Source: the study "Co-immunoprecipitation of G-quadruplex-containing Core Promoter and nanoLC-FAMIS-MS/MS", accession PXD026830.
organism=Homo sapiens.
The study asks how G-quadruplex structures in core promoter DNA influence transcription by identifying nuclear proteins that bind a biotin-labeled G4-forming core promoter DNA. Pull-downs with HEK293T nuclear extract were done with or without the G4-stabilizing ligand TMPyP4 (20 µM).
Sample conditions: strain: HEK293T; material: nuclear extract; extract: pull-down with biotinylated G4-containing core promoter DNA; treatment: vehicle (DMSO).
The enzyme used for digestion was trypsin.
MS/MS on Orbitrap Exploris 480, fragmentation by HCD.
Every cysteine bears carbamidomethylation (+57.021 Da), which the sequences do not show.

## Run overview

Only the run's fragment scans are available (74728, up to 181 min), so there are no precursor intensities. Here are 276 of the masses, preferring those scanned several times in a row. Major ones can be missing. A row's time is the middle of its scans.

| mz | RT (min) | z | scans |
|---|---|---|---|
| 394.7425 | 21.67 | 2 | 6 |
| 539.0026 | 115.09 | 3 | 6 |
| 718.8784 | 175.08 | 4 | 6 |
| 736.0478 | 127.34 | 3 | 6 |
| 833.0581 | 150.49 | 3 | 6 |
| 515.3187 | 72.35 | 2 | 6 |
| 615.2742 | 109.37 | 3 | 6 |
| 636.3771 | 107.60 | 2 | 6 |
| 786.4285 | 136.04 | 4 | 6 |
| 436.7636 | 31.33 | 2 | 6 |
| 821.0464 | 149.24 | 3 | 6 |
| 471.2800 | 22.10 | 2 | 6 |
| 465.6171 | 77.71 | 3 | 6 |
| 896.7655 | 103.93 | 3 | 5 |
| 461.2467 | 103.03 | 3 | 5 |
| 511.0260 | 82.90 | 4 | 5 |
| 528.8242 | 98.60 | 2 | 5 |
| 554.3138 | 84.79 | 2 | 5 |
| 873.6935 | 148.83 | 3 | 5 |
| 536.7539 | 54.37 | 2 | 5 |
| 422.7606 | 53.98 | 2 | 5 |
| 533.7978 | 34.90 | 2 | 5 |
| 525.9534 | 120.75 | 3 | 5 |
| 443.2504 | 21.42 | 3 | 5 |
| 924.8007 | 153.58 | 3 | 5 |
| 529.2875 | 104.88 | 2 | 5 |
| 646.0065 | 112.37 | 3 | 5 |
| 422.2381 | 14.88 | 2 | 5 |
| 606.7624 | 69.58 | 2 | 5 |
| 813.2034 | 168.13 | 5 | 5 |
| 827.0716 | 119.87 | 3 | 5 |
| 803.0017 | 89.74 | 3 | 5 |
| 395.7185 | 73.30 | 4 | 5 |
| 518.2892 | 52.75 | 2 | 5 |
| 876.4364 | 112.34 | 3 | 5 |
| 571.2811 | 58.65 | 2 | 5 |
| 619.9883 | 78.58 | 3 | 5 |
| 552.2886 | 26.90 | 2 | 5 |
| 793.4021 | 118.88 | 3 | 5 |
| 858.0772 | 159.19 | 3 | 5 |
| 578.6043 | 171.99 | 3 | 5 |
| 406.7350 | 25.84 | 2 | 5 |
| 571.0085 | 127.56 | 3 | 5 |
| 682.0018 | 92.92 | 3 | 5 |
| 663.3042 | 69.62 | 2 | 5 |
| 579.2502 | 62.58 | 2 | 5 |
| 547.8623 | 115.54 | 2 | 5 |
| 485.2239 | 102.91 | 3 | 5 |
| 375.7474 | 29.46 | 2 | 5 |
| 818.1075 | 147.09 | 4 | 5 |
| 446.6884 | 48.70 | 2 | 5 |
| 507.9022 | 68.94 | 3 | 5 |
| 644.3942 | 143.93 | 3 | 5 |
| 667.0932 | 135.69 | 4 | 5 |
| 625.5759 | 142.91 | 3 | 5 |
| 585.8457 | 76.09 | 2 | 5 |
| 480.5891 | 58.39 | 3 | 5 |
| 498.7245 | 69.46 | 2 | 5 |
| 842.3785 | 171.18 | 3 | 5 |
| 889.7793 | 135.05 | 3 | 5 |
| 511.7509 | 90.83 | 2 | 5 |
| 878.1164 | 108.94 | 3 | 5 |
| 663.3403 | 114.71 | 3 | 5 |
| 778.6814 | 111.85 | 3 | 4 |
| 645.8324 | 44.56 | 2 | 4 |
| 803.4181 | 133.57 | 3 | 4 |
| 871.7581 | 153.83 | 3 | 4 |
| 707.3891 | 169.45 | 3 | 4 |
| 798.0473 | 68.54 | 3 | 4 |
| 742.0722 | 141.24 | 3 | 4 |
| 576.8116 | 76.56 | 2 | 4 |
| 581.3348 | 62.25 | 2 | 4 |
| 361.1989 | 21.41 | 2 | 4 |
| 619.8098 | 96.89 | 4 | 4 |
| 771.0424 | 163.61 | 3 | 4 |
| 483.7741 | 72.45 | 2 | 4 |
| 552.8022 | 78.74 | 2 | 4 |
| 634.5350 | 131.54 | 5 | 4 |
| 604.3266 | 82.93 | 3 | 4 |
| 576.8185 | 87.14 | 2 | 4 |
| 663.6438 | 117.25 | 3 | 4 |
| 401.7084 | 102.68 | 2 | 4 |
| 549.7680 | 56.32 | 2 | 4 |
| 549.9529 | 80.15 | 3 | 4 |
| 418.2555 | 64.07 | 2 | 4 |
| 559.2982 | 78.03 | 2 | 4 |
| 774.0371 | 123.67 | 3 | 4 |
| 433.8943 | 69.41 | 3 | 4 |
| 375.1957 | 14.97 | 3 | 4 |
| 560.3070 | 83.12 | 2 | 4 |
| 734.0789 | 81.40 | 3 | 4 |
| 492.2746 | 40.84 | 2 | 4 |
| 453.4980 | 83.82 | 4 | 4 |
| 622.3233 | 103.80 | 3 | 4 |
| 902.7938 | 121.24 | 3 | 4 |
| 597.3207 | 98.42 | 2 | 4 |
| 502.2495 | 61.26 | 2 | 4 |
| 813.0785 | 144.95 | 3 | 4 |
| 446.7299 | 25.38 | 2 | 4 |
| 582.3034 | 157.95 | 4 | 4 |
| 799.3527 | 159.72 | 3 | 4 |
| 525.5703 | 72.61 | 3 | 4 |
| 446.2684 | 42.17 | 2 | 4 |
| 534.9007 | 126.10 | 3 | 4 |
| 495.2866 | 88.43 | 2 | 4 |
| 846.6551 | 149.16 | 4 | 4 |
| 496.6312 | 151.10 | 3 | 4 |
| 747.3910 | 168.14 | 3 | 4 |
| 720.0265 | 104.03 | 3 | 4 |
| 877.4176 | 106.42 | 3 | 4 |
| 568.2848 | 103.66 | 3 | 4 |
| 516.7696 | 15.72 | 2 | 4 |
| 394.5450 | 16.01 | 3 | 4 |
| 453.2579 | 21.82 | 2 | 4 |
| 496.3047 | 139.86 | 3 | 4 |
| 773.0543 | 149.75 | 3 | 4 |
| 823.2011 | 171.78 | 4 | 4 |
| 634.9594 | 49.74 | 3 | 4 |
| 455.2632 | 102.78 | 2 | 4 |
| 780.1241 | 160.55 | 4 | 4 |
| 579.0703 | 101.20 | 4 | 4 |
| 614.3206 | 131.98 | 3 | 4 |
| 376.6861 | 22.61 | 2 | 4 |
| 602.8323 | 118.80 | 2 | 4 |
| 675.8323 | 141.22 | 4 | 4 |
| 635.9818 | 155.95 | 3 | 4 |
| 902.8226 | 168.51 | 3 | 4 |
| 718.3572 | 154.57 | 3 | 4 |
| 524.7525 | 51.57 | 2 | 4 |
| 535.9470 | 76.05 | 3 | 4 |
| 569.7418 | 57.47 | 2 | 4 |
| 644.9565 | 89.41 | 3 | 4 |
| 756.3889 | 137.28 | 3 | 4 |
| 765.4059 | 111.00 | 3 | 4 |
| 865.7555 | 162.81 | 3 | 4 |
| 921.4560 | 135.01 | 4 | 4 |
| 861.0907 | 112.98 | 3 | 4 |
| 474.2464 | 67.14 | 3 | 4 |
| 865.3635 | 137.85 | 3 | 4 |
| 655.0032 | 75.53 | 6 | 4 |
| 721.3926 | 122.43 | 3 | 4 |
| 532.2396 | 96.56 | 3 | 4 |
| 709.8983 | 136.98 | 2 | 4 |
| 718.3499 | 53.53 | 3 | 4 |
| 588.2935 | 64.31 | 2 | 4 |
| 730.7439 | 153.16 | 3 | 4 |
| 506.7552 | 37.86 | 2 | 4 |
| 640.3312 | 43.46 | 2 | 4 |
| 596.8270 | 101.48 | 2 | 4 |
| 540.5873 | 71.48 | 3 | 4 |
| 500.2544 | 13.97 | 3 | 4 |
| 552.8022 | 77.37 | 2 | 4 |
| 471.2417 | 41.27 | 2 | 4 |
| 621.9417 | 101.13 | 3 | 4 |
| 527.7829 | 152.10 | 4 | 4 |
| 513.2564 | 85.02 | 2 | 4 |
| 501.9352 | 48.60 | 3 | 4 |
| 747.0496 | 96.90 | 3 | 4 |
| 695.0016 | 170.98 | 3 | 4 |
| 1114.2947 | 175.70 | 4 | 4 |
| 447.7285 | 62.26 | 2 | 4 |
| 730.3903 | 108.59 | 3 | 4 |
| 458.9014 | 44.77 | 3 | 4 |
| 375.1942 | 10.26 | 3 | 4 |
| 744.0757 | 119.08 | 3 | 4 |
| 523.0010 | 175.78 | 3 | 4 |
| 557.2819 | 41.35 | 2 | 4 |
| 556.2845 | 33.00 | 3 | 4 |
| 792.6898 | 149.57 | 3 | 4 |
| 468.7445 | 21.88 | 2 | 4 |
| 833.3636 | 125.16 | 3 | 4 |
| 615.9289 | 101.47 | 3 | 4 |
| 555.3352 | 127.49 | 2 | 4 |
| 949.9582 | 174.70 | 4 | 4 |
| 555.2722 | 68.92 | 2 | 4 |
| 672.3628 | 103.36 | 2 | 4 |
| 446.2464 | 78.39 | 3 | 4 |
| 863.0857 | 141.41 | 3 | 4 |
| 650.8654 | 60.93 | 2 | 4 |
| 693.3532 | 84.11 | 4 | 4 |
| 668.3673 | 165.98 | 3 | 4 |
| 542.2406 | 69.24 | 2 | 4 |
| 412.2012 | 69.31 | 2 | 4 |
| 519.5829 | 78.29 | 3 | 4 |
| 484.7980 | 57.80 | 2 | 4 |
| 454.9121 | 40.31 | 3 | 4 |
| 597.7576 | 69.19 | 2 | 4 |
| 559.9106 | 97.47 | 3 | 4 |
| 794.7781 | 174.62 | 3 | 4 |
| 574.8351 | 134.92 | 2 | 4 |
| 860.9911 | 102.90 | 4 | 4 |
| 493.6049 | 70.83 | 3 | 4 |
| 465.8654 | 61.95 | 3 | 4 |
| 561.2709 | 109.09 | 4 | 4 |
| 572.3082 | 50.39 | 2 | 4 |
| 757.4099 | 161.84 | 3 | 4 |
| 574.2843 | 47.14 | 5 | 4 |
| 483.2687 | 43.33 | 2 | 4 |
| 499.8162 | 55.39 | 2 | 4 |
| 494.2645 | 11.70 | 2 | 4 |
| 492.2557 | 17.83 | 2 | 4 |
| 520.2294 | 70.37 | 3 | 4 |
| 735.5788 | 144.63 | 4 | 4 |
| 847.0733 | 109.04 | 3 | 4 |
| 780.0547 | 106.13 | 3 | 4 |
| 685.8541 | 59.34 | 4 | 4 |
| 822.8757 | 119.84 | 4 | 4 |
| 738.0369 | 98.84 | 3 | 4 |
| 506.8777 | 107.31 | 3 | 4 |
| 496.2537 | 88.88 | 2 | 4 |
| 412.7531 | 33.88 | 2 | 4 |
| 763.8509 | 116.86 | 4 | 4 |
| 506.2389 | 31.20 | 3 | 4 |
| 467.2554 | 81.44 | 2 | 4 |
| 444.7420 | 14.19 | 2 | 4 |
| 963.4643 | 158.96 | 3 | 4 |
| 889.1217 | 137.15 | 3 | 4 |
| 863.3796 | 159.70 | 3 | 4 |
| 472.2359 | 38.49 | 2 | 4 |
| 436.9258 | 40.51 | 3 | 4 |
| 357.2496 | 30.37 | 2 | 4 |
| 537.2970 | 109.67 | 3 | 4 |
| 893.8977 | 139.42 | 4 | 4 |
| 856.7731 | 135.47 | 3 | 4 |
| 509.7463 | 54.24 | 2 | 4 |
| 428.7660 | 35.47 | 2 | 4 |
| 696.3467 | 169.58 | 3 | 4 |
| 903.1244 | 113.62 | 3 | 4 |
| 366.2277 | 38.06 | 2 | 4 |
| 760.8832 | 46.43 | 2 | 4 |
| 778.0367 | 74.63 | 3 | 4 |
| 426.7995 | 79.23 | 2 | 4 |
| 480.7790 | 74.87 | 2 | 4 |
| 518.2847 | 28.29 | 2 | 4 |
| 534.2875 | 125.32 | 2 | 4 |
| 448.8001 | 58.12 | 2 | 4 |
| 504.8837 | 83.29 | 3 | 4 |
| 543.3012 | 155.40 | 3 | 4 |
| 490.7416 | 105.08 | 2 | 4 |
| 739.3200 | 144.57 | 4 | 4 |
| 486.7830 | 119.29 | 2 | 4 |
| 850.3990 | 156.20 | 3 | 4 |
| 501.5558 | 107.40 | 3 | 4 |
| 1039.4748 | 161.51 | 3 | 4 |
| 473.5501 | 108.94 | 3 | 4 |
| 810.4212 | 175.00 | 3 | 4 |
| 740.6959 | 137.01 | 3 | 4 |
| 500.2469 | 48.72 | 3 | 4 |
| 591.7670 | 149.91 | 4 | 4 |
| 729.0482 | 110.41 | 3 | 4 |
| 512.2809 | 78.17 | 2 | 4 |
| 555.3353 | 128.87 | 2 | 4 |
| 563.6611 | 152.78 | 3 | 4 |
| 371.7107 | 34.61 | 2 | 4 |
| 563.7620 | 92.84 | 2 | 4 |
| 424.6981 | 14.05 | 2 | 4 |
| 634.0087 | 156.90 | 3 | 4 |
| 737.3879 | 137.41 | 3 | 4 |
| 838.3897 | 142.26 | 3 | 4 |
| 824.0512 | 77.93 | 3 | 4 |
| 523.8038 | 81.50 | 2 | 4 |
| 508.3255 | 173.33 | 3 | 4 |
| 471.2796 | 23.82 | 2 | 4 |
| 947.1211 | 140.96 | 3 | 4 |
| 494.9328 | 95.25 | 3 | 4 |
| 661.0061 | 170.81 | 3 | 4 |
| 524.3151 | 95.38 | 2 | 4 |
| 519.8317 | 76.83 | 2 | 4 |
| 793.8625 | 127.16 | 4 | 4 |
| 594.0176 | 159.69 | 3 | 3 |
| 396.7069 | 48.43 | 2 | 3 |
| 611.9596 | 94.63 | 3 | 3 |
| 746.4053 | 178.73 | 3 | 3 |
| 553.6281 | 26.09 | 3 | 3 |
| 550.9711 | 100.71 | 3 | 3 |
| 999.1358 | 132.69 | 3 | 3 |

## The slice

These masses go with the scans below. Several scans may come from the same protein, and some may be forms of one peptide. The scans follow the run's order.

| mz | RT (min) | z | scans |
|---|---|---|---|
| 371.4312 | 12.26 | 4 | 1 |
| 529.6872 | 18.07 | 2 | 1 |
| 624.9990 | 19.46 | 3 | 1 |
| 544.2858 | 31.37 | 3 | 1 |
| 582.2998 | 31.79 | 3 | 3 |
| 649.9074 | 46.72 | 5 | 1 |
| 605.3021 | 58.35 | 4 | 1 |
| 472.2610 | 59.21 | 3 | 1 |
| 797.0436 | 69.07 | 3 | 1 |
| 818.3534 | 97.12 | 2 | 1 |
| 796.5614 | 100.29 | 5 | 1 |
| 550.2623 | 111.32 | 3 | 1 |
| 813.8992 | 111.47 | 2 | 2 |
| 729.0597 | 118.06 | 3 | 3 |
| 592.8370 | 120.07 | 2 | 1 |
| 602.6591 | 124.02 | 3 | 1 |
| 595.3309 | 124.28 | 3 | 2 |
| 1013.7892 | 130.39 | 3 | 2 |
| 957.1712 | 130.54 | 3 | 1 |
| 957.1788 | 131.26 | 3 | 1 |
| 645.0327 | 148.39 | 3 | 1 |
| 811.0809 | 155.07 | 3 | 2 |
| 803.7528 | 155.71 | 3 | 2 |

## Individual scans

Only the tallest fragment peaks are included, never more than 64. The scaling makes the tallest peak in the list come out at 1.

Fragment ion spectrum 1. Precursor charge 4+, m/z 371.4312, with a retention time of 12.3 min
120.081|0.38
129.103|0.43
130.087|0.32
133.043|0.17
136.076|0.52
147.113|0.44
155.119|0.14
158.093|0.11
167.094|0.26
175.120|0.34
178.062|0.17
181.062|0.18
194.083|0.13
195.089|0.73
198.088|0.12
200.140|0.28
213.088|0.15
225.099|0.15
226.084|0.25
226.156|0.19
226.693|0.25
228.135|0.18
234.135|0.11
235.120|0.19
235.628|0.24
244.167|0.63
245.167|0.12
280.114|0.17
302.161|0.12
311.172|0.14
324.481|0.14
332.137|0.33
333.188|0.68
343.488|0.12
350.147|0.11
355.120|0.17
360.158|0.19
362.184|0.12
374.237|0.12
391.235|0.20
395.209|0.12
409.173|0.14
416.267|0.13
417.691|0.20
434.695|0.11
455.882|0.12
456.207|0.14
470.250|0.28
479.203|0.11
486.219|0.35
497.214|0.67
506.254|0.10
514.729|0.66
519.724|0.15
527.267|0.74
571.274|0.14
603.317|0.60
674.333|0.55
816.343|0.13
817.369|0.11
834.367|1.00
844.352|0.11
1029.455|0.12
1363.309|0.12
Candidate: VQNIGHCFGHSAR
Posterior probability: 99%
Source protein: tRNA (34-2'-O)-methyltransferase regulator WDR6 (WDR6, Q9NNW5)
What each peak is:
m/z 834.367: y7
m/z 527.267: y5
m/z 333.188: y3
m/z 514.729: y9^2+
m/z 674.333: y6
m/z 120.081: imm F
m/z 486.219: y8^2+
m/z 175.120: y1
m/z 470.250: y4
m/z 200.140: a2
m/z 235.628: y4^2+
m/z 417.691: y7^2+
m/z 228.135: b2
m/z 133.043: imm C(cam)
m/z 355.120: internal-GHC
m/z 324.481: y8^3+
m/z 409.173: y7-17^2+
m/z 571.274: y10^2+
m/z 343.488: y9^3+
m/z 158.093: y1-17

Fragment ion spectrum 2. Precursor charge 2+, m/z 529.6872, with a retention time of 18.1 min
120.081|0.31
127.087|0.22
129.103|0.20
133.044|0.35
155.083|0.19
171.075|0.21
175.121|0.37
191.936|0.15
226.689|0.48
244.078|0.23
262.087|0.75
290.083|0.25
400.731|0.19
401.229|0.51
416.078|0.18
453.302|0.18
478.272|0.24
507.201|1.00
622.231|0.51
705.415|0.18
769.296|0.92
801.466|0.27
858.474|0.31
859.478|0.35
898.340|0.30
Candidate: CEFDGCDR
Posterior probability: 99%
Source protein: Zinc finger protein ZIC 5 (ZIC5, Q96T25)
What each peak is:
m/z 507.201: y4
m/z 769.296: y6
m/z 262.087: a2
m/z 622.231: y5
m/z 175.121: y1
m/z 133.044: a1
m/z 120.081: imm F
m/z 898.340: y7
m/z 290.083: b2

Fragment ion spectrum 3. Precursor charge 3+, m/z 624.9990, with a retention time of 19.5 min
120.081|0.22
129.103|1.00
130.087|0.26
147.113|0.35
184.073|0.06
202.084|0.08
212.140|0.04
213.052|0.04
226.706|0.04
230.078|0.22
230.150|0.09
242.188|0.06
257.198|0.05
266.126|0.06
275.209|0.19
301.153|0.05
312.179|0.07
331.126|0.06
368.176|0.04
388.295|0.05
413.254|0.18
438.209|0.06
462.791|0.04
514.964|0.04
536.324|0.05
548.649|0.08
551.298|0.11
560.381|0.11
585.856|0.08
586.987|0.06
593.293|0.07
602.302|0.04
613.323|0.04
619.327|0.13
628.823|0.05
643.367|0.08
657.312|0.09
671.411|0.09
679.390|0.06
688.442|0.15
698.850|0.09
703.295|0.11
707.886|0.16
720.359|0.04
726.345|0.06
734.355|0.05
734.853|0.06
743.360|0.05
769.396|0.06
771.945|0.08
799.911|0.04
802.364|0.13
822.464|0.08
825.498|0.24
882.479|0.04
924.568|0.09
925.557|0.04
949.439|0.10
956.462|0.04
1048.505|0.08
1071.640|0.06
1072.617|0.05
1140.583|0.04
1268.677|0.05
Candidate: NDTKEDVFVHQTAIKK
Posterior probability: 99%
Source protein: Y-box-binding protein 1 (YBX1, P67809) (or a close relative)
What each peak is:
m/z 129.103: y1-18
m/z 147.113: y1
m/z 130.087: y1-17
m/z 825.498: y7
m/z 230.078: b2
m/z 120.081: imm F
m/z 275.209: y2
m/z 413.254: y7^2+
m/z 707.886: y12^2+
m/z 688.442: y6
m/z 802.364: b7
m/z 619.327: precursor-17^3+
m/z 560.381: y5
m/z 703.295: b6
m/z 949.439: b8
m/z 230.150: internal-TK
m/z 671.411: y6-17
m/z 657.312: b11^2+
m/z 924.568: y8
m/z 1048.505: b9
m/z 771.945: y13^2+
m/z 822.464: y14^2+
m/z 643.367: y11^2+
m/z 548.649: y14^3+
m/z 585.856: y10^2+
m/z 202.084: a2
m/z 593.293: b10^2+
m/z 331.126: b3
m/z 1071.640: y9
m/z 266.126: internal-HQ
m/z 586.987: y15^3+
m/z 734.853: b13-17^2+
m/z 242.188: internal-IK
m/z 438.209: internal-HQTA
m/z 734.355: b13-18^2+
m/z 743.360: b13^2+
m/z 536.324: y9^2+
m/z 257.198: y2-18
m/z 301.153: internal-QTA
m/z 388.295: y3
m/z 799.911: b14^2+
m/z 462.791: y8^2+
m/z 514.964: y13^3+
m/z 212.140: internal-TK-18
m/z 213.052: b2-17

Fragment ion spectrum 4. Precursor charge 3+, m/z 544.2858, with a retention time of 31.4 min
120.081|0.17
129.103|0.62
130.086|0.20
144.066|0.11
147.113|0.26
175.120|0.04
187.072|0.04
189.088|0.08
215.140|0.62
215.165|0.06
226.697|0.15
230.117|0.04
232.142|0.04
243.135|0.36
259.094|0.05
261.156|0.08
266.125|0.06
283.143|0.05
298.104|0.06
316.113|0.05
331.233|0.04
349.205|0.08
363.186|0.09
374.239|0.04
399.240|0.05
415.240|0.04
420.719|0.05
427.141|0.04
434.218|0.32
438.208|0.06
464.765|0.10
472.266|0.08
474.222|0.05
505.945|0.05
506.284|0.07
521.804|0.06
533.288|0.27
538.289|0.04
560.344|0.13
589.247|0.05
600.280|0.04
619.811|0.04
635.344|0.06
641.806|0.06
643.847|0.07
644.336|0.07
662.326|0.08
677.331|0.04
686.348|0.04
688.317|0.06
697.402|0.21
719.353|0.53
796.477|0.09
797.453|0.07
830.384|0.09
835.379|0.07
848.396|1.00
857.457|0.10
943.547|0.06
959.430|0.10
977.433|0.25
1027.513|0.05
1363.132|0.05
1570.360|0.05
Candidate: DTKEDVFVHQTAIK
Posterior probability: 99%
Source protein: Y-box-binding protein 1 (YBX1, P67809) (or a close relative)
What each peak is:
m/z 129.103: y1-18
m/z 147.113: y1
m/z 697.402: y6
m/z 130.086: y1-17
m/z 120.081: imm F
m/z 560.344: y5
m/z 796.477: y7
m/z 189.088: a2
m/z 349.205: y6^2+
m/z 472.266: y8^2+
m/z 643.847: y11^2+
m/z 506.284: y13^3+ isotope
m/z 835.379: b7
m/z 943.547: y8
m/z 641.806: b11-18^2+
m/z 438.208: internal-HQTA
m/z 521.804: y9^2+
m/z 688.317: b6
m/z 505.945: y13^3+
m/z 474.222: b4
m/z 589.247: b5
m/z 600.280: b10^2+
m/z 331.233: y3
m/z 538.289: precursor-18^3+
m/z 677.331: b12-18^2+

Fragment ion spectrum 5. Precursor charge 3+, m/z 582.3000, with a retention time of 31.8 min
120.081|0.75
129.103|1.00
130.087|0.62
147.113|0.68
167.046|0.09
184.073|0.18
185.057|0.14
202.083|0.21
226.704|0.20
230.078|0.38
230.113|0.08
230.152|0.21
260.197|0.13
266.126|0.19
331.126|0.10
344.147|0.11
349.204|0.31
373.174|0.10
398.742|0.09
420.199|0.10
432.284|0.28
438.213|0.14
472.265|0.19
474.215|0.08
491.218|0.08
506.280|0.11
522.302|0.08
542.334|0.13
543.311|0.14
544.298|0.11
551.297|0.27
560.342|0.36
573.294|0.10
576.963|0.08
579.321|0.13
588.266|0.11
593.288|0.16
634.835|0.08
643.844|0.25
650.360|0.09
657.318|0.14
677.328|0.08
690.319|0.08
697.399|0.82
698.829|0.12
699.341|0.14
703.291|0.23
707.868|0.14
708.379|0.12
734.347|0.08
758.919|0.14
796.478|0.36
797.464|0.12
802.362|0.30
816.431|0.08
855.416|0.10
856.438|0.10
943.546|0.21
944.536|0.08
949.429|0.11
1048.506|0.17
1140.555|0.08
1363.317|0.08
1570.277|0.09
Against scan 4, this peptide measures about 114.04 Da heavier. The peaks in common include that scan's y1, y5, y6, y6^2+, y7, y8 and y11^2+. Shifted by that mass: that scan's b4 to 588.266 (b5 here), b5 to 703.291 (b6 here), b6 to 802.362 (b7 here), b7 to 949.429 (b8 here).
Candidate: NDTKEDVFVHQTAIK
Posterior probability: 99%
Source protein: Y-box-binding protein 1 (YBX1, P67809) (or a close relative)
What each peak is:
m/z 129.103: y1-18
m/z 697.399: y6
m/z 120.081: imm F
m/z 147.113: y1
m/z 130.087: y1-17
m/z 230.078: b2
m/z 560.342: y5
m/z 796.478: y7
m/z 349.204: y6^2+
m/z 802.362: b7
m/z 432.284: y4
m/z 643.844: y11^2+
m/z 703.291: b6
m/z 230.152: internal-TK
m/z 202.083: a2
m/z 943.546: y8
m/z 266.126: internal-HQ
m/z 472.265: y12^3+
m/z 1048.506: b9
m/z 593.288: b10^2+
m/z 438.213: internal-HQTA
m/z 657.318: b11^2+
m/z 543.311: y5-17
m/z 542.334: y5-18
m/z 579.321: y10^2+
m/z 260.197: y2
m/z 698.829: b12-18^2+
m/z 588.266: b5
m/z 344.147: internal-EDV
m/z 949.429: b8
m/z 373.174: internal-KED
m/z 331.126: b3
m/z 398.742: y7^2+
m/z 634.835: y11-18^2+
m/z 734.347: b13-18^2+
m/z 230.113: b4^2+
m/z 491.218: internal-EDVF

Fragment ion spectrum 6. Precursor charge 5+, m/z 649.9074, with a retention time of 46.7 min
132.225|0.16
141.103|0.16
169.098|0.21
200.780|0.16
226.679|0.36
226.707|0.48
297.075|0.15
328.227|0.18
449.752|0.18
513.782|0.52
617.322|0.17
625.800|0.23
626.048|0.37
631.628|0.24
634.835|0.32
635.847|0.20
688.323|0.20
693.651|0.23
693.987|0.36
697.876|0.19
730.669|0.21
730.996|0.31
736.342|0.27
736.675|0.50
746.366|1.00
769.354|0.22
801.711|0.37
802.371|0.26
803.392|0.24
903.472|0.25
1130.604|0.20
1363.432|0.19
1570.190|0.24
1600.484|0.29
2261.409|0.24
Candidate: RPQYSNPPVQGEVMEGADNQGAGEQGRPVR and a sodium ion in place of a proton (+21.982 Da), position not fixed by the fragments
Posterior probability: 40%
Source protein: Y-box-binding protein 1 (YBX1, P67809), if the peptide is right
What each peak is:
m/z 746.366: b6
m/z 513.782: y10^2+
m/z 736.675: y21^3+ isotope
m/z 801.711: y23^3+
m/z 693.987: y20^3+ isotope
m/z 634.835: y12^2+
m/z 736.342: y21^3+
m/z 803.392: b14^2+
m/z 693.651: y20^3+
m/z 769.354: y22^3+
m/z 688.323: b12^2+
m/z 449.752: y8^2+

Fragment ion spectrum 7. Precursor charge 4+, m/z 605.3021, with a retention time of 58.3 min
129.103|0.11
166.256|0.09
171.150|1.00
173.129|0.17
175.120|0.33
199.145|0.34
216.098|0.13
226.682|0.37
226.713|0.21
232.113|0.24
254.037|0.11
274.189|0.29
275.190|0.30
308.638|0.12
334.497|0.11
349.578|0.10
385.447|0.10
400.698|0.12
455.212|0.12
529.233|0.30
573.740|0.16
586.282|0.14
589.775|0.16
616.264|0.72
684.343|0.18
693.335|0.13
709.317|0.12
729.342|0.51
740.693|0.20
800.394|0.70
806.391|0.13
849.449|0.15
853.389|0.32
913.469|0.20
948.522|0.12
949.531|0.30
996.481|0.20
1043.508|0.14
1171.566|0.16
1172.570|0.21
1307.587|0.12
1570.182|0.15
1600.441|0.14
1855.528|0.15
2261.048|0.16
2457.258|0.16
Candidate: VVGSVGQHTGEPVEELALSHCGR
Posterior probability: 90%
Source protein: WD repeat-containing protein 55 (WDR55, Q9H6Y2)
What each peak is:
m/z 171.150: a2
m/z 616.264: y5
m/z 800.394: y7
m/z 729.342: y6
m/z 199.145: b2
m/z 175.120: y1
m/z 529.233: y4
m/z 1172.570: y10 isotope
m/z 913.469: y8
m/z 740.693: y21^3+
m/z 684.343: y12^2+
m/z 1171.566: y10
m/z 586.282: y10^2+
m/z 400.698: y7^2+
m/z 308.638: y5^2+

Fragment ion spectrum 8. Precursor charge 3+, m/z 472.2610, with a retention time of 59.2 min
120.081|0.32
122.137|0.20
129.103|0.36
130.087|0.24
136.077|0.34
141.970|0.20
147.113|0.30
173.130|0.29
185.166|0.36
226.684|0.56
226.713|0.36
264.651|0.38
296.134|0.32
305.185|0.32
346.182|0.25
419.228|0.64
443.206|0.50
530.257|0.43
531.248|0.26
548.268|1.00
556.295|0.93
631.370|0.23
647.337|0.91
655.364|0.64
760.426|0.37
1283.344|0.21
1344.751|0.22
Candidate: TGHFLVLVENGTK
Posterior probability: 99%
Source protein: Ribosome assembly protein METTL17, mitochondrial (METTL17, Q9H7H0)
What each peak is:
m/z 548.268: y5
m/z 556.295: b5
m/z 647.337: y6
m/z 655.364: b6
m/z 419.228: y4
m/z 443.206: b4
m/z 530.257: y5-18
m/z 760.426: y7
m/z 129.103: y1-18
m/z 120.081: imm F
m/z 305.185: y3
m/z 296.134: b3
m/z 147.113: y1
m/z 531.248: y5-17
m/z 130.087: y1-17

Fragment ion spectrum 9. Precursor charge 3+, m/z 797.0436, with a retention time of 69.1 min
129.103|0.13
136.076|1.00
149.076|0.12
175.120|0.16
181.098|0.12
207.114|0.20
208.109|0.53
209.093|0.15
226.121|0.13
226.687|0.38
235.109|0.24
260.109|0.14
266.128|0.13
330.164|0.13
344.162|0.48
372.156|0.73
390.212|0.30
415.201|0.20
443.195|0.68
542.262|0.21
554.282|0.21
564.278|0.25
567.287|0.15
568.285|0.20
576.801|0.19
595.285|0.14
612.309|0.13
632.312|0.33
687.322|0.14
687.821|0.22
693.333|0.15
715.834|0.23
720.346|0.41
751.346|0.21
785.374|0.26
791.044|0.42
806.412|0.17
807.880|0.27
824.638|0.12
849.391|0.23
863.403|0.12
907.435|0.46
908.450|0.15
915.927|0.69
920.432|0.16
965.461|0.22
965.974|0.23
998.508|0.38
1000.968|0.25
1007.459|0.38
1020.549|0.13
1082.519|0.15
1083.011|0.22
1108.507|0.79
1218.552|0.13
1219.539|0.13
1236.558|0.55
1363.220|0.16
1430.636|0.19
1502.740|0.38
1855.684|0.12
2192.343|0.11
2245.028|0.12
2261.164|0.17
Candidate: unassigned

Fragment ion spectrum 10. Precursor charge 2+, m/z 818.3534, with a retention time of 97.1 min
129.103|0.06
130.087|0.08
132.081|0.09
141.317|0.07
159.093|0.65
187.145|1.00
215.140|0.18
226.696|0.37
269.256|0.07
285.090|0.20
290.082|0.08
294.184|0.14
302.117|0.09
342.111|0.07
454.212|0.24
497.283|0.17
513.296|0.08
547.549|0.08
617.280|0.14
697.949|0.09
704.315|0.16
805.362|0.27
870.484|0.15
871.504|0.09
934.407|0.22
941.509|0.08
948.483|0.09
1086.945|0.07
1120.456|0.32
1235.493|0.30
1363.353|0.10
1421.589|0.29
Candidate: TIWDGEETSYCFK
Posterior probability: 99%
Source protein: Homeobox protein SIX1 (SIX1, Q15475)
What each peak is:
m/z 187.145: a2
m/z 159.093: imm W
m/z 1120.456: y9
m/z 1235.493: y10
m/z 1421.589: y11
m/z 805.362: y6
m/z 454.212: y3
m/z 934.407: y7
m/z 215.140: b2
m/z 704.315: y5
m/z 294.184: y2
m/z 617.280: y4
m/z 302.117: internal-WD
m/z 130.087: y1-17
m/z 129.103: y1-18

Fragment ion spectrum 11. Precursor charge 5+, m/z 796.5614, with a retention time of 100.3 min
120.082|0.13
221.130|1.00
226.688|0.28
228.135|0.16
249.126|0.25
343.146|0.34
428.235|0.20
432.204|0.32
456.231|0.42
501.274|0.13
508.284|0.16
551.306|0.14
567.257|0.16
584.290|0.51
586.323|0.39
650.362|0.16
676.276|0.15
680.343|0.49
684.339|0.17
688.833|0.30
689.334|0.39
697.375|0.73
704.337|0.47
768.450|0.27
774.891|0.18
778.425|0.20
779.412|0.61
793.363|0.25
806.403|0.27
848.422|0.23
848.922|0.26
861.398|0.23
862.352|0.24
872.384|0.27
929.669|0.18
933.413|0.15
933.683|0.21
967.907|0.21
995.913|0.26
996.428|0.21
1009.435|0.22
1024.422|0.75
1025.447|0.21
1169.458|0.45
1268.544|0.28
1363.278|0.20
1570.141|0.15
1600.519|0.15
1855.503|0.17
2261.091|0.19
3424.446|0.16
Candidate: TFGTMHELVNHVTVEHVGGPEQSSHVCFWEDCPR
Posterior probability: 90%
Source protein: Zinc finger protein ZIC 5 (ZIC5, Q96T25)
What each peak is:
m/z 221.130: a2
m/z 1024.422: y17^2+
m/z 1169.458: y8
m/z 456.231: b12^3+
m/z 432.204: y3
m/z 1268.544: y9
m/z 848.922: b15^2+ isotope
m/z 995.913: y16^2+
m/z 249.126: b2
m/z 862.352: y6
m/z 848.422: b15^2+
m/z 1009.435: y7
m/z 774.891: b14-18^2+
m/z 676.276: y5
m/z 120.082: imm F

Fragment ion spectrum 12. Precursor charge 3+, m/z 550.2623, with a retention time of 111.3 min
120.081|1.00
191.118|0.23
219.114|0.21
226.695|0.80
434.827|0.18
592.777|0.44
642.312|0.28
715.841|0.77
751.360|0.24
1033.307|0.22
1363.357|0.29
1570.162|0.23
Candidate: FAFVEFADQNSVPR plus a sodium ion in place of a proton (+21.982 Da), site not determined
Posterior probability: 40%
Source protein: Isoform 2 of Splicing regulatory glutamine/lysine-rich protein 1 (SREK1, Q8WXA9-2) (or a close relative), if the peptide is right
What each peak is:
m/z 120.081: imm F
m/z 715.841: y12^2+
m/z 592.777: y10^2+
m/z 642.312: y11^2+
m/z 751.360: y13^2+
m/z 191.118: a2
m/z 219.114: b2

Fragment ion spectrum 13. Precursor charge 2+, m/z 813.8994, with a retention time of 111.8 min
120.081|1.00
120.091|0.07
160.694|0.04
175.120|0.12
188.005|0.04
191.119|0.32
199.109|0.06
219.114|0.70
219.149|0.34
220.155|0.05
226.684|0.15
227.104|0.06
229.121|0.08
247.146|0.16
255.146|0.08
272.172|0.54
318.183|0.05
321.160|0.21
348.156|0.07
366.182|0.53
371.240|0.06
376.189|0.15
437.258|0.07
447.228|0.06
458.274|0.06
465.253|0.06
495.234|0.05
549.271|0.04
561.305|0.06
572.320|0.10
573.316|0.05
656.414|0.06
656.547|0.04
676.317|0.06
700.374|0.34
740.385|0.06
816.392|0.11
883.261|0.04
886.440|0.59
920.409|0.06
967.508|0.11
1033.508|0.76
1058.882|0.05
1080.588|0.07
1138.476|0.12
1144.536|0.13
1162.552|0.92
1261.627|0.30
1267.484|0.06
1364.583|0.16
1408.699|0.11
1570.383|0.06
Candidate: FAFVEFADQNSVPR
Posterior probability: 99%
Source protein: Isoform 2 of Splicing regulatory glutamine/lysine-rich protein 1 (SREK1, Q8WXA9-2) (or a close relative)
What each peak is:
m/z 120.081: imm F
m/z 1162.552: y10
m/z 1033.508: y9
m/z 219.114: b2
m/z 886.440: y8
m/z 272.172: y2
m/z 366.182: b3
m/z 700.374: y6
m/z 219.149: internal-FV-28
m/z 191.119: a2
m/z 1261.627: y11
m/z 247.146: internal-FV
m/z 376.189: internal-FVE
m/z 1144.536: y10-18
m/z 175.120: y1
m/z 1408.699: y12
m/z 572.320: y5
m/z 255.146: y2-17
m/z 229.121: internal-VE
m/z 348.156: internal-EFA
m/z 437.258: a4
m/z 458.274: y4
m/z 371.240: y3
m/z 447.228: internal-AFVE
m/z 465.253: b4
m/z 318.183: internal-AFV

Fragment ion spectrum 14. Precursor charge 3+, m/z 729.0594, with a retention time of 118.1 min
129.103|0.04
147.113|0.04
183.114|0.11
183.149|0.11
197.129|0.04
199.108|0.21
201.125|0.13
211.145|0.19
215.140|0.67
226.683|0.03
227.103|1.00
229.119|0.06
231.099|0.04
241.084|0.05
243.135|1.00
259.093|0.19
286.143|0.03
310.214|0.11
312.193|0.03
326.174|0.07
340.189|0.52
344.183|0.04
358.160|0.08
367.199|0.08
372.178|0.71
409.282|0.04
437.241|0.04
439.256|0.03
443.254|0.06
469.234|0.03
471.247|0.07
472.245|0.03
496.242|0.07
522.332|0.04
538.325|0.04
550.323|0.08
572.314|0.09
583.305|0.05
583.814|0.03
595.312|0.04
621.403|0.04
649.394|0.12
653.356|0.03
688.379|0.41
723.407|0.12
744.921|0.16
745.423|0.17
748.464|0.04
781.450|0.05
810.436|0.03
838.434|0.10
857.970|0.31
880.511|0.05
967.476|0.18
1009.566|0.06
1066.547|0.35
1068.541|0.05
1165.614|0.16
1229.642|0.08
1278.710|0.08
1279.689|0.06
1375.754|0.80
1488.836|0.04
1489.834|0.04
Candidate: IEEVPELPLVVEDKVEGYK
Posterior probability: 99%
Source protein: Large ribosomal subunit protein uL4 (RPL4, P36578)
What each peak is:
m/z 227.103: internal-PE
m/z 243.135: b2
m/z 1375.754: y12
m/z 372.178: b3
m/z 215.140: a2
m/z 340.189: internal-PEL
m/z 688.379: y12^2+
m/z 1066.547: y9
m/z 857.970: y15^2+
m/z 199.108: internal-PE-28
m/z 259.093: internal-EE
m/z 211.145: internal-LP
m/z 967.476: y8
m/z 745.423: y13^2+ isotope
m/z 1165.614: y10
m/z 744.921: y13^2+
m/z 201.125: internal-EV-28
m/z 649.394: internal-PELPLV
m/z 723.407: y6
m/z 310.214: internal-PLV
m/z 183.149: internal-LP-28
m/z 838.434: y7
m/z 358.160: internal-EEV
m/z 1278.710: y11
m/z 550.323: internal-PELPL
m/z 367.199: y3
m/z 326.174: internal-EVP
m/z 471.247: b4
m/z 496.242: y4
m/z 229.119: internal-EV
m/z 443.254: a4
m/z 241.084: internal-EE-18
m/z 583.305: y10^2+
m/z 1489.834: y13 isotope
m/z 197.129: internal-VP
m/z 409.282: internal-PLVV
m/z 1488.836: y13
m/z 595.312: y5
m/z 344.183: a3
m/z 437.241: internal-PELP
m/z 129.103: y1-18
m/z 231.099: internal-EE-28
m/z 147.113: y1
m/z 538.325: internal-PLVVE
m/z 439.256: internal-VPEL
m/z 472.245: internal-VEDK
m/z 653.356: internal-PLVVED
m/z 286.143: internal-VEG

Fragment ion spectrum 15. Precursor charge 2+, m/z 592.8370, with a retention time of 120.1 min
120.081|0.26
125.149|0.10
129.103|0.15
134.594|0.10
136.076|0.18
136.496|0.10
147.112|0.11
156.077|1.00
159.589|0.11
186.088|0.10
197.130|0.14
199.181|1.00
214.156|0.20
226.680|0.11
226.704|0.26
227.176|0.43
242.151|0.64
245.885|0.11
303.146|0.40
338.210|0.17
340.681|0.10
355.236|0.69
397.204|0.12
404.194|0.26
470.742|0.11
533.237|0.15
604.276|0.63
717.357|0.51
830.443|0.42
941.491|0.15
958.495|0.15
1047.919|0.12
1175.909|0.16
Candidate: ILQLLAETFH
Posterior probability: 99%
Source protein: tRNA (34-2'-O)-methyltransferase regulator WDR6 (WDR6, Q9NNW5)
What each peak is:
m/z 156.077: y1
m/z 199.181: a2
m/z 355.236: b3
m/z 242.151: internal-LQ
m/z 604.276: y5
m/z 717.357: y6
m/z 227.176: b2
m/z 830.443: y7
m/z 303.146: y2
m/z 404.194: y3
m/z 120.081: imm F
m/z 214.156: internal-LQ-28
m/z 338.210: b3-17
m/z 533.237: y4
m/z 958.495: y8

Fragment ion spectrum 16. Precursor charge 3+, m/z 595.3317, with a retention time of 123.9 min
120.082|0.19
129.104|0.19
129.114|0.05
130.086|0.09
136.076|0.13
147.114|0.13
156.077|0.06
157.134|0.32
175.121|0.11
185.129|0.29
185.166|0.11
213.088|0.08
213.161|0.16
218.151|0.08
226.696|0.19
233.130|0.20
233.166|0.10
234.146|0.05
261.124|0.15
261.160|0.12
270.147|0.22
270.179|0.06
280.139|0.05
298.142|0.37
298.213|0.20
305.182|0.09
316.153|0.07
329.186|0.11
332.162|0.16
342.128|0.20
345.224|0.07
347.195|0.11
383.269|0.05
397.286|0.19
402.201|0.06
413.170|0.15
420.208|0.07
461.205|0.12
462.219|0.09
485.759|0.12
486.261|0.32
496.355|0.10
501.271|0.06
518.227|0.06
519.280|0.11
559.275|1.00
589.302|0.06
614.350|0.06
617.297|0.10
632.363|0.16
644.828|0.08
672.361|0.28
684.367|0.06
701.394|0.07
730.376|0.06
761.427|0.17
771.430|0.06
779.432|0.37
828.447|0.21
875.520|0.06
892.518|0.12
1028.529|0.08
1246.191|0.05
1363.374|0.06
Candidate: ALIVVPYAEGVIPDEAK
Posterior probability: 99%
Source protein: Serine/arginine-rich splicing factor 11 (SRSF11, Q05519)
What each peak is:
m/z 559.275: y5
m/z 157.134: a2
m/z 185.129: b2
m/z 672.361: y6
m/z 828.447: y8
m/z 298.213: b3
m/z 397.286: b4
m/z 129.104: y1-18
m/z 332.162: internal-PYA
m/z 413.170: internal-PDEA
m/z 136.076: imm Y
m/z 147.114: y1
m/z 461.205: internal-PYAE
m/z 329.186: y3-18
m/z 347.195: y3
m/z 496.355: b5
m/z 617.297: internal-PYAEGV
m/z 462.219: y4
m/z 130.086: y1-17
m/z 1028.529: y10
m/z 644.828: y12^2+
m/z 218.151: y2
m/z 518.227: internal-PYAEG
m/z 771.430: y7
m/z 280.139: y5^2+

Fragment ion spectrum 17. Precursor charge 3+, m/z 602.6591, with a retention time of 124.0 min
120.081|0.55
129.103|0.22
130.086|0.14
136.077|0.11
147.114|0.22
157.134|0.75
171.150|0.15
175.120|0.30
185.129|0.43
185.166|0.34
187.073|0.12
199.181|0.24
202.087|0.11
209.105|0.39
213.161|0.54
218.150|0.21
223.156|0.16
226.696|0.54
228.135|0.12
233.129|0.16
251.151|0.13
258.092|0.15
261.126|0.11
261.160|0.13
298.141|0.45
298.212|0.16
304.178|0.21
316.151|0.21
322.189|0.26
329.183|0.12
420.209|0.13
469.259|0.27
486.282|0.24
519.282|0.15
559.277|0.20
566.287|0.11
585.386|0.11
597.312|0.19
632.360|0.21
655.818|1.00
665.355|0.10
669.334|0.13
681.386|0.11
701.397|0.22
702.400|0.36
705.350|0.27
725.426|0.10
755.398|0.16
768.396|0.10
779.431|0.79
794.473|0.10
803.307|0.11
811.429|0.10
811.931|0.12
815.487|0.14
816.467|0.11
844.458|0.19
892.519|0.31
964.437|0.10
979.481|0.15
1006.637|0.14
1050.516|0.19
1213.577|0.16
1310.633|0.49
Compared with scan 16, the neutral mass is about 21.98 Da heavier. Recurring here: scan 16's b2, b3, y1, y2 and y5. Moved by the same mass, divided by the ion's charge: that scan's y10 to 1050.516, y12^2+ to 655.818.
Candidate: ALIVVPYAEGVIPDEAK with a sodium ion in place of a proton (+21.982 Da) (unlocalised)
Posterior probability: 90%
Source protein: Serine/arginine-rich splicing factor 11 (SRSF11, Q05519)
What each peak is:
m/z 655.818: y12^2+
m/z 157.134: a2
m/z 1310.633: y12
m/z 185.129: b2
m/z 705.350: y13^2+
m/z 129.103: y1-18
m/z 147.114: y1
m/z 218.150: y2
m/z 559.277: y5
m/z 1050.516: y10
m/z 298.212: b3
m/z 1213.577: y11
m/z 979.481: y9
m/z 130.086: y1-17
m/z 329.183: y3-18
m/z 811.931: y15^2+ isotope
m/z 136.077: imm Y
m/z 811.429: y15^2+

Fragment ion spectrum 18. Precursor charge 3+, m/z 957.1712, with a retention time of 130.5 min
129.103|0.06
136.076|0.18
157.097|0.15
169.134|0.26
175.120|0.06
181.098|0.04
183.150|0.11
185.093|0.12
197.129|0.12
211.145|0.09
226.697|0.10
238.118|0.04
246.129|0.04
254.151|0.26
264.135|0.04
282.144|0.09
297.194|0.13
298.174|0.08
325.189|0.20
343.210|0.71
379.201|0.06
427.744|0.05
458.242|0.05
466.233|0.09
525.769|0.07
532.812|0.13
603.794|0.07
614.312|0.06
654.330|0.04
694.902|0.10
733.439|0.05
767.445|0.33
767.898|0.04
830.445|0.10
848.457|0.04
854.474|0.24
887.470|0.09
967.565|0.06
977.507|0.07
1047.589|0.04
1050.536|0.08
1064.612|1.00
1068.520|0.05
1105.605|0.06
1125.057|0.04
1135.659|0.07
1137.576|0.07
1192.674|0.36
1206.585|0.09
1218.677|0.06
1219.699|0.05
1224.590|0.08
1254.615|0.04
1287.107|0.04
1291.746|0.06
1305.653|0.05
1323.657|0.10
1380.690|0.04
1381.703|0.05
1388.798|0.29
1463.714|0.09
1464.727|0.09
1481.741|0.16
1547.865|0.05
Candidate: SPPPSPGPLGYSSVGTPVGAPLSPVLDPAR
Posterior probability: 99%
Source protein: Zinc finger protein ZIC 5 (ZIC5, Q96T25)
What each peak is:
m/z 1064.612: y10
m/z 343.210: y3
m/z 1192.674: y12
m/z 767.445: y7
m/z 1388.798: y14
m/z 254.151: a3
m/z 169.134: internal-PV-28
m/z 854.474: y8
m/z 325.189: internal-GPLG
m/z 136.076: imm Y
m/z 1481.741: b16
m/z 157.097: a2
m/z 532.812: y10^2+
m/z 185.093: b2
m/z 197.129: internal-PV
m/z 183.150: internal-PL-28
m/z 830.445: b9
m/z 1323.657: b14
m/z 694.902: y14^2+
m/z 466.233: b5
m/z 1206.585: b13-18
m/z 887.470: b10
m/z 1464.727: b16-18 isotope
m/z 211.145: internal-PL
m/z 282.144: b3
m/z 1463.714: b16-18
m/z 1224.590: b13
m/z 1050.536: b11
m/z 1135.659: y11
m/z 1137.576: b12
m/z 175.120: y1
m/z 379.201: b4
m/z 1291.746: y13
m/z 967.565: y9
m/z 427.744: y8^2+
m/z 458.242: y4
m/z 1305.653: b14-18
m/z 1381.703: b15 isotope
m/z 264.135: b3-18
m/z 1047.589: y10-17
m/z 1380.690: b15

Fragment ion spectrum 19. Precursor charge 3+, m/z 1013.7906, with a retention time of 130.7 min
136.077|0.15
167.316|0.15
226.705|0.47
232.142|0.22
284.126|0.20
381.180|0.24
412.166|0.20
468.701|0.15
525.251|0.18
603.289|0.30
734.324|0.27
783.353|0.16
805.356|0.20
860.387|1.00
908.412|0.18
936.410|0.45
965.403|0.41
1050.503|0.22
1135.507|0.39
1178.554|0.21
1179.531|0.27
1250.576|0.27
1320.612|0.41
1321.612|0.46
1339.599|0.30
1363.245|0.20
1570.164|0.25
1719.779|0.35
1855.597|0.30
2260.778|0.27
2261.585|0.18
Candidate: HFQSYCLLEAAPGPEGFGLCAMANGEGR
Posterior probability: 90%
Source protein: tRNA (34-2'-O)-methyltransferase regulator WDR6 (WDR6, Q9NNW5)
What each peak is:
m/z 860.387: y17^2+
m/z 1321.612: b11 isotope
m/z 936.410: b7
m/z 1320.612: b11
m/z 965.403: y9
m/z 1135.507: y11
m/z 1719.779: y17
m/z 603.289: y6
m/z 1339.599: y13
m/z 734.324: y7
m/z 381.180: internal-PGPE
m/z 232.142: y2
m/z 284.126: internal-GPE
m/z 412.166: b6^2+
m/z 908.412: a7
m/z 525.251: b8^2+
m/z 783.353: y15^2+
m/z 136.077: imm Y

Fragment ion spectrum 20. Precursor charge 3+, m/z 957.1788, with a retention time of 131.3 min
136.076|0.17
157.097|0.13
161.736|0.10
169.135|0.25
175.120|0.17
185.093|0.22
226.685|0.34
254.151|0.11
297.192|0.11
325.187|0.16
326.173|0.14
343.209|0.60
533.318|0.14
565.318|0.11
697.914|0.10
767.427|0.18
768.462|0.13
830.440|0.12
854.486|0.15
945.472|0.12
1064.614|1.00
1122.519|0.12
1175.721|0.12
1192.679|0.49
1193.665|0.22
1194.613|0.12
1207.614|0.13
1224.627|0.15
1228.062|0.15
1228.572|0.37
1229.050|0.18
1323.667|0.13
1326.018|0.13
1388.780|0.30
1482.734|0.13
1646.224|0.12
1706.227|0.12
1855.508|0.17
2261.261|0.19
Same precursor as scan 18. Recurring here: scan 18's b9, b14, y1, y3, y8, y10, y12 and y14.
Candidate: SPPPSPGPLGYSSVGTPVGAPLSPVLDPAR
Posterior probability: 90%
Source protein: Zinc finger protein ZIC 5 (ZIC5, Q96T25)
What each peak is:
m/z 1064.614: y10
m/z 343.209: y3
m/z 1192.679: y12
m/z 1388.780: y14
m/z 185.093: b2
m/z 1193.665: y25-18^2+
m/z 767.427: y7
m/z 136.076: imm Y
m/z 175.120: y1
m/z 325.187: internal-GPLG
m/z 854.486: y8
m/z 326.173: internal-LDP
m/z 1323.667: b14
m/z 157.097: a2
m/z 830.440: b9
m/z 254.151: a3

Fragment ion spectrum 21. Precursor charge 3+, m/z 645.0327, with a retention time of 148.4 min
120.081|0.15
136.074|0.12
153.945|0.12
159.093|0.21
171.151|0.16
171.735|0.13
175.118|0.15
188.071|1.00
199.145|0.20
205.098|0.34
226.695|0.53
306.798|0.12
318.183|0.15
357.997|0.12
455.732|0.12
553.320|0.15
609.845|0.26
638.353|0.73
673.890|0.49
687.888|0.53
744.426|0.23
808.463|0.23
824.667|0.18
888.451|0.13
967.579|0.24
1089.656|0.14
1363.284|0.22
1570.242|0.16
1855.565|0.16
Candidate: RPWILTSLHNGVIQLW
Posterior probability: 99%
Source protein: Coatomer subunit alpha (COPA, P53621)
What each peak is:
m/z 638.353: b11^2+
m/z 687.888: b12^2+
m/z 205.098: y1
m/z 609.845: b10^2+
m/z 967.579: b8
m/z 744.426: b13^2+
m/z 808.463: b14^2+
m/z 159.093: imm W
m/z 553.320: b4
m/z 318.183: y2

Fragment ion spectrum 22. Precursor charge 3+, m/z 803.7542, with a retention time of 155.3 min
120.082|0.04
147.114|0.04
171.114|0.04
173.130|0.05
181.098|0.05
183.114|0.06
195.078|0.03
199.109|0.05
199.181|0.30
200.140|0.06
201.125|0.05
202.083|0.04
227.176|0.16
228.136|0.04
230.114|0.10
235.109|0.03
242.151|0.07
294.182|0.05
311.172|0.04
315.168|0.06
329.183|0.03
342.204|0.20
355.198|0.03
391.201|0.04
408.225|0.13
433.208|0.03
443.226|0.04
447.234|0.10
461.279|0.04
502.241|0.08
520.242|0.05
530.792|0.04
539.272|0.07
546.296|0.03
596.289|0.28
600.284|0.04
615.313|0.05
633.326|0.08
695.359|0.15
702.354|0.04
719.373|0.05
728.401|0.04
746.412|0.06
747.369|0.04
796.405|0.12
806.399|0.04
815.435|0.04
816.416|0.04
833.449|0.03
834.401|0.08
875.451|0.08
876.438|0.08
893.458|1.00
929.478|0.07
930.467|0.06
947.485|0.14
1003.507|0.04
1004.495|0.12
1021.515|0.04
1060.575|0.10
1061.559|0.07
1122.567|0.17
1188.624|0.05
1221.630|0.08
Candidate: LLDFGSLSNLQVTQPTVGMNFK
Posterior probability: 99%
Source protein: Small ribosomal subunit protein eS17 (RPS17, P08708)
What each peak is:
m/z 893.458: y8
m/z 199.181: a2
m/z 596.289: y5
m/z 342.204: b3
m/z 1122.567: y10
m/z 227.176: b2
m/z 695.359: y6
m/z 947.485: b9
m/z 408.225: y3
m/z 796.405: y7
m/z 1004.495: y9-17
m/z 1060.575: b10
m/z 230.114: internal-TQ
m/z 447.234: y8^2+
m/z 633.326: b6
m/z 1221.630: y11
m/z 876.438: y8-17
m/z 875.451: y8-18
m/z 929.478: b9-18
m/z 539.272: y4
m/z 242.151: internal-LQ
m/z 930.467: b9-17
m/z 315.168: internal-LSN
m/z 746.412: b7
m/z 200.140: internal-NL-28
m/z 183.114: internal-SL-18
m/z 199.109: internal-PT
m/z 294.182: y2
m/z 173.130: internal-SL-28
m/z 615.313: b6-18
m/z 1188.624: b11
m/z 201.125: internal-SL
m/z 181.098: internal-PT-18
m/z 202.083: internal-SN
m/z 1021.515: y9
m/z 171.114: internal-PT-28
m/z 228.136: internal-NL
m/z 311.172: internal-QVT-18
m/z 600.284: internal-PTVGMN
m/z 728.401: b7-18
m/z 815.435: b8-18
m/z 391.201: y3-17
m/z 443.226: internal-SNLQ
m/z 120.082: imm F
m/z 147.114: y1
m/z 1003.507: y9-18
m/z 833.449: b8
m/z 355.198: internal-PTVG
m/z 433.208: internal-LDFG
m/z 546.296: b5
m/z 329.183: internal-QVT

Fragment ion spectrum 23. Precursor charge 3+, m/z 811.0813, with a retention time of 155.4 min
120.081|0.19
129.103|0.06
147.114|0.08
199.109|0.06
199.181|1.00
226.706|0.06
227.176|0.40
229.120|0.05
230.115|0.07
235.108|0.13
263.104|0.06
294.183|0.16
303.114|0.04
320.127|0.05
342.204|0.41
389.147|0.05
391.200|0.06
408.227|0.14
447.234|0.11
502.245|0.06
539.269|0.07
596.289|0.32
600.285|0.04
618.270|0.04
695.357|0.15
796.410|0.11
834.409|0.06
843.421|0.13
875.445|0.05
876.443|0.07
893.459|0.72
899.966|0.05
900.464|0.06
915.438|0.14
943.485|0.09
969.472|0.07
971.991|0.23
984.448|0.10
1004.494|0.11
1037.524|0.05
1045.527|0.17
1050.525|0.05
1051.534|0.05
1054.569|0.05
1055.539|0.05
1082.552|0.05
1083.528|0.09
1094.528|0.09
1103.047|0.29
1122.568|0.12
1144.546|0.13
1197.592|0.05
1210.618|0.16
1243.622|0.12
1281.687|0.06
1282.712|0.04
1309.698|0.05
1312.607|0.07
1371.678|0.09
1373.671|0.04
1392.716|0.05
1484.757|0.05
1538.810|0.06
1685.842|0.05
Candidate: no confident match

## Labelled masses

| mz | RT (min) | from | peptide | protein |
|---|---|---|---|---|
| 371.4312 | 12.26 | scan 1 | VQNIGHCFGHSAR | WDR6 |
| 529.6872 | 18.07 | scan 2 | CEFDGCDR | ZIC5 |
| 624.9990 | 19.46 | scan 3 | NDTKEDVFVHQTAIKK | YBX1 (or a close relative) |
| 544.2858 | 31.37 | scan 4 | DTKEDVFVHQTAIK | YBX1 (or a close relative) |
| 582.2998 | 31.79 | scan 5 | NDTKEDVFVHQTAIK | YBX1 (or a close relative) |
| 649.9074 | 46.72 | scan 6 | RPQYSNPPVQGEVMEGADNQGAGEQGRPVR and a sodium ion in place of a proton (+21.982 Da), position not fixed by the fragments (only a guess) | YBX1, if the peptide is right |
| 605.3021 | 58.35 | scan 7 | VVGSVGQHTGEPVEELALSHCGR | WDR55 |
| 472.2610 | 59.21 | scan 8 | TGHFLVLVENGTK | METTL17 |
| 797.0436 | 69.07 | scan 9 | unassigned | - |
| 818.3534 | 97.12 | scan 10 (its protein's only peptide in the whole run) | TIWDGEETSYCFK | SIX1 (rests on one peptide) |
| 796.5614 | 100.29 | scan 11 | TFGTMHELVNHVTVEHVGGPEQSSHVCFWEDCPR | ZIC5 |
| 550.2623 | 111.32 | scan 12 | FAFVEFADQNSVPR and a sodium ion in place of a proton (+21.982 Da), position not fixed by the fragments (only a guess) | SREK1 (or a close relative), if the peptide is right |
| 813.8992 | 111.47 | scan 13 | FAFVEFADQNSVPR | SREK1 (or a close relative) |
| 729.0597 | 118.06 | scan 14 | IEEVPELPLVVEDKVEGYK | RPL4 |
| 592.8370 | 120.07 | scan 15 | ILQLLAETFH | WDR6 |
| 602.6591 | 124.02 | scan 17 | ALIVVPYAEGVIPDEAK with a sodium ion in place of a proton (+21.982 Da); the site is not settled | SRSF11 |
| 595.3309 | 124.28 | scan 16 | ALIVVPYAEGVIPDEAK | SRSF11 |
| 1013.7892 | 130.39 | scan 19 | HFQSYCLLEAAPGPEGFGLCAMANGEGR | WDR6 |
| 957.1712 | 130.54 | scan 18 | SPPPSPGPLGYSSVGTPVGAPLSPVLDPAR | ZIC5 |
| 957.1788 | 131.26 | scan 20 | SPPPSPGPLGYSSVGTPVGAPLSPVLDPAR | ZIC5 |
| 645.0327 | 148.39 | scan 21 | RPWILTSLHNGVIQLW | COPA |
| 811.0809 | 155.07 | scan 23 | unassigned | - |
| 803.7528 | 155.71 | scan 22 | LLDFGSLSNLQVTQPTVGMNFK | RPS17 |

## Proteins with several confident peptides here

- Scans 1, 15 and 19: 3 peptides of tRNA (34-2'-O)-methyltransferase regulator WDR6 (WDR6, Q9NNW5). These scans cover residues 248-260, 389-416 and 899-908 of its 1121 residues.
- Scans 2, 11, 18 and 20: 3 peptides of Zinc finger protein ZIC 5 (ZIC5, Q96T25). These scans cover residues 410-443, 499-506 and 554-583 of its 639 residues.
- Scans 3, 4 and 5: 3 peptides of Y-box-binding protein 1 (YBX1, P67809). These scans cover residues 78-93 of its 324 residues. Each could also come from a close relative. Scan 6 may belong here too.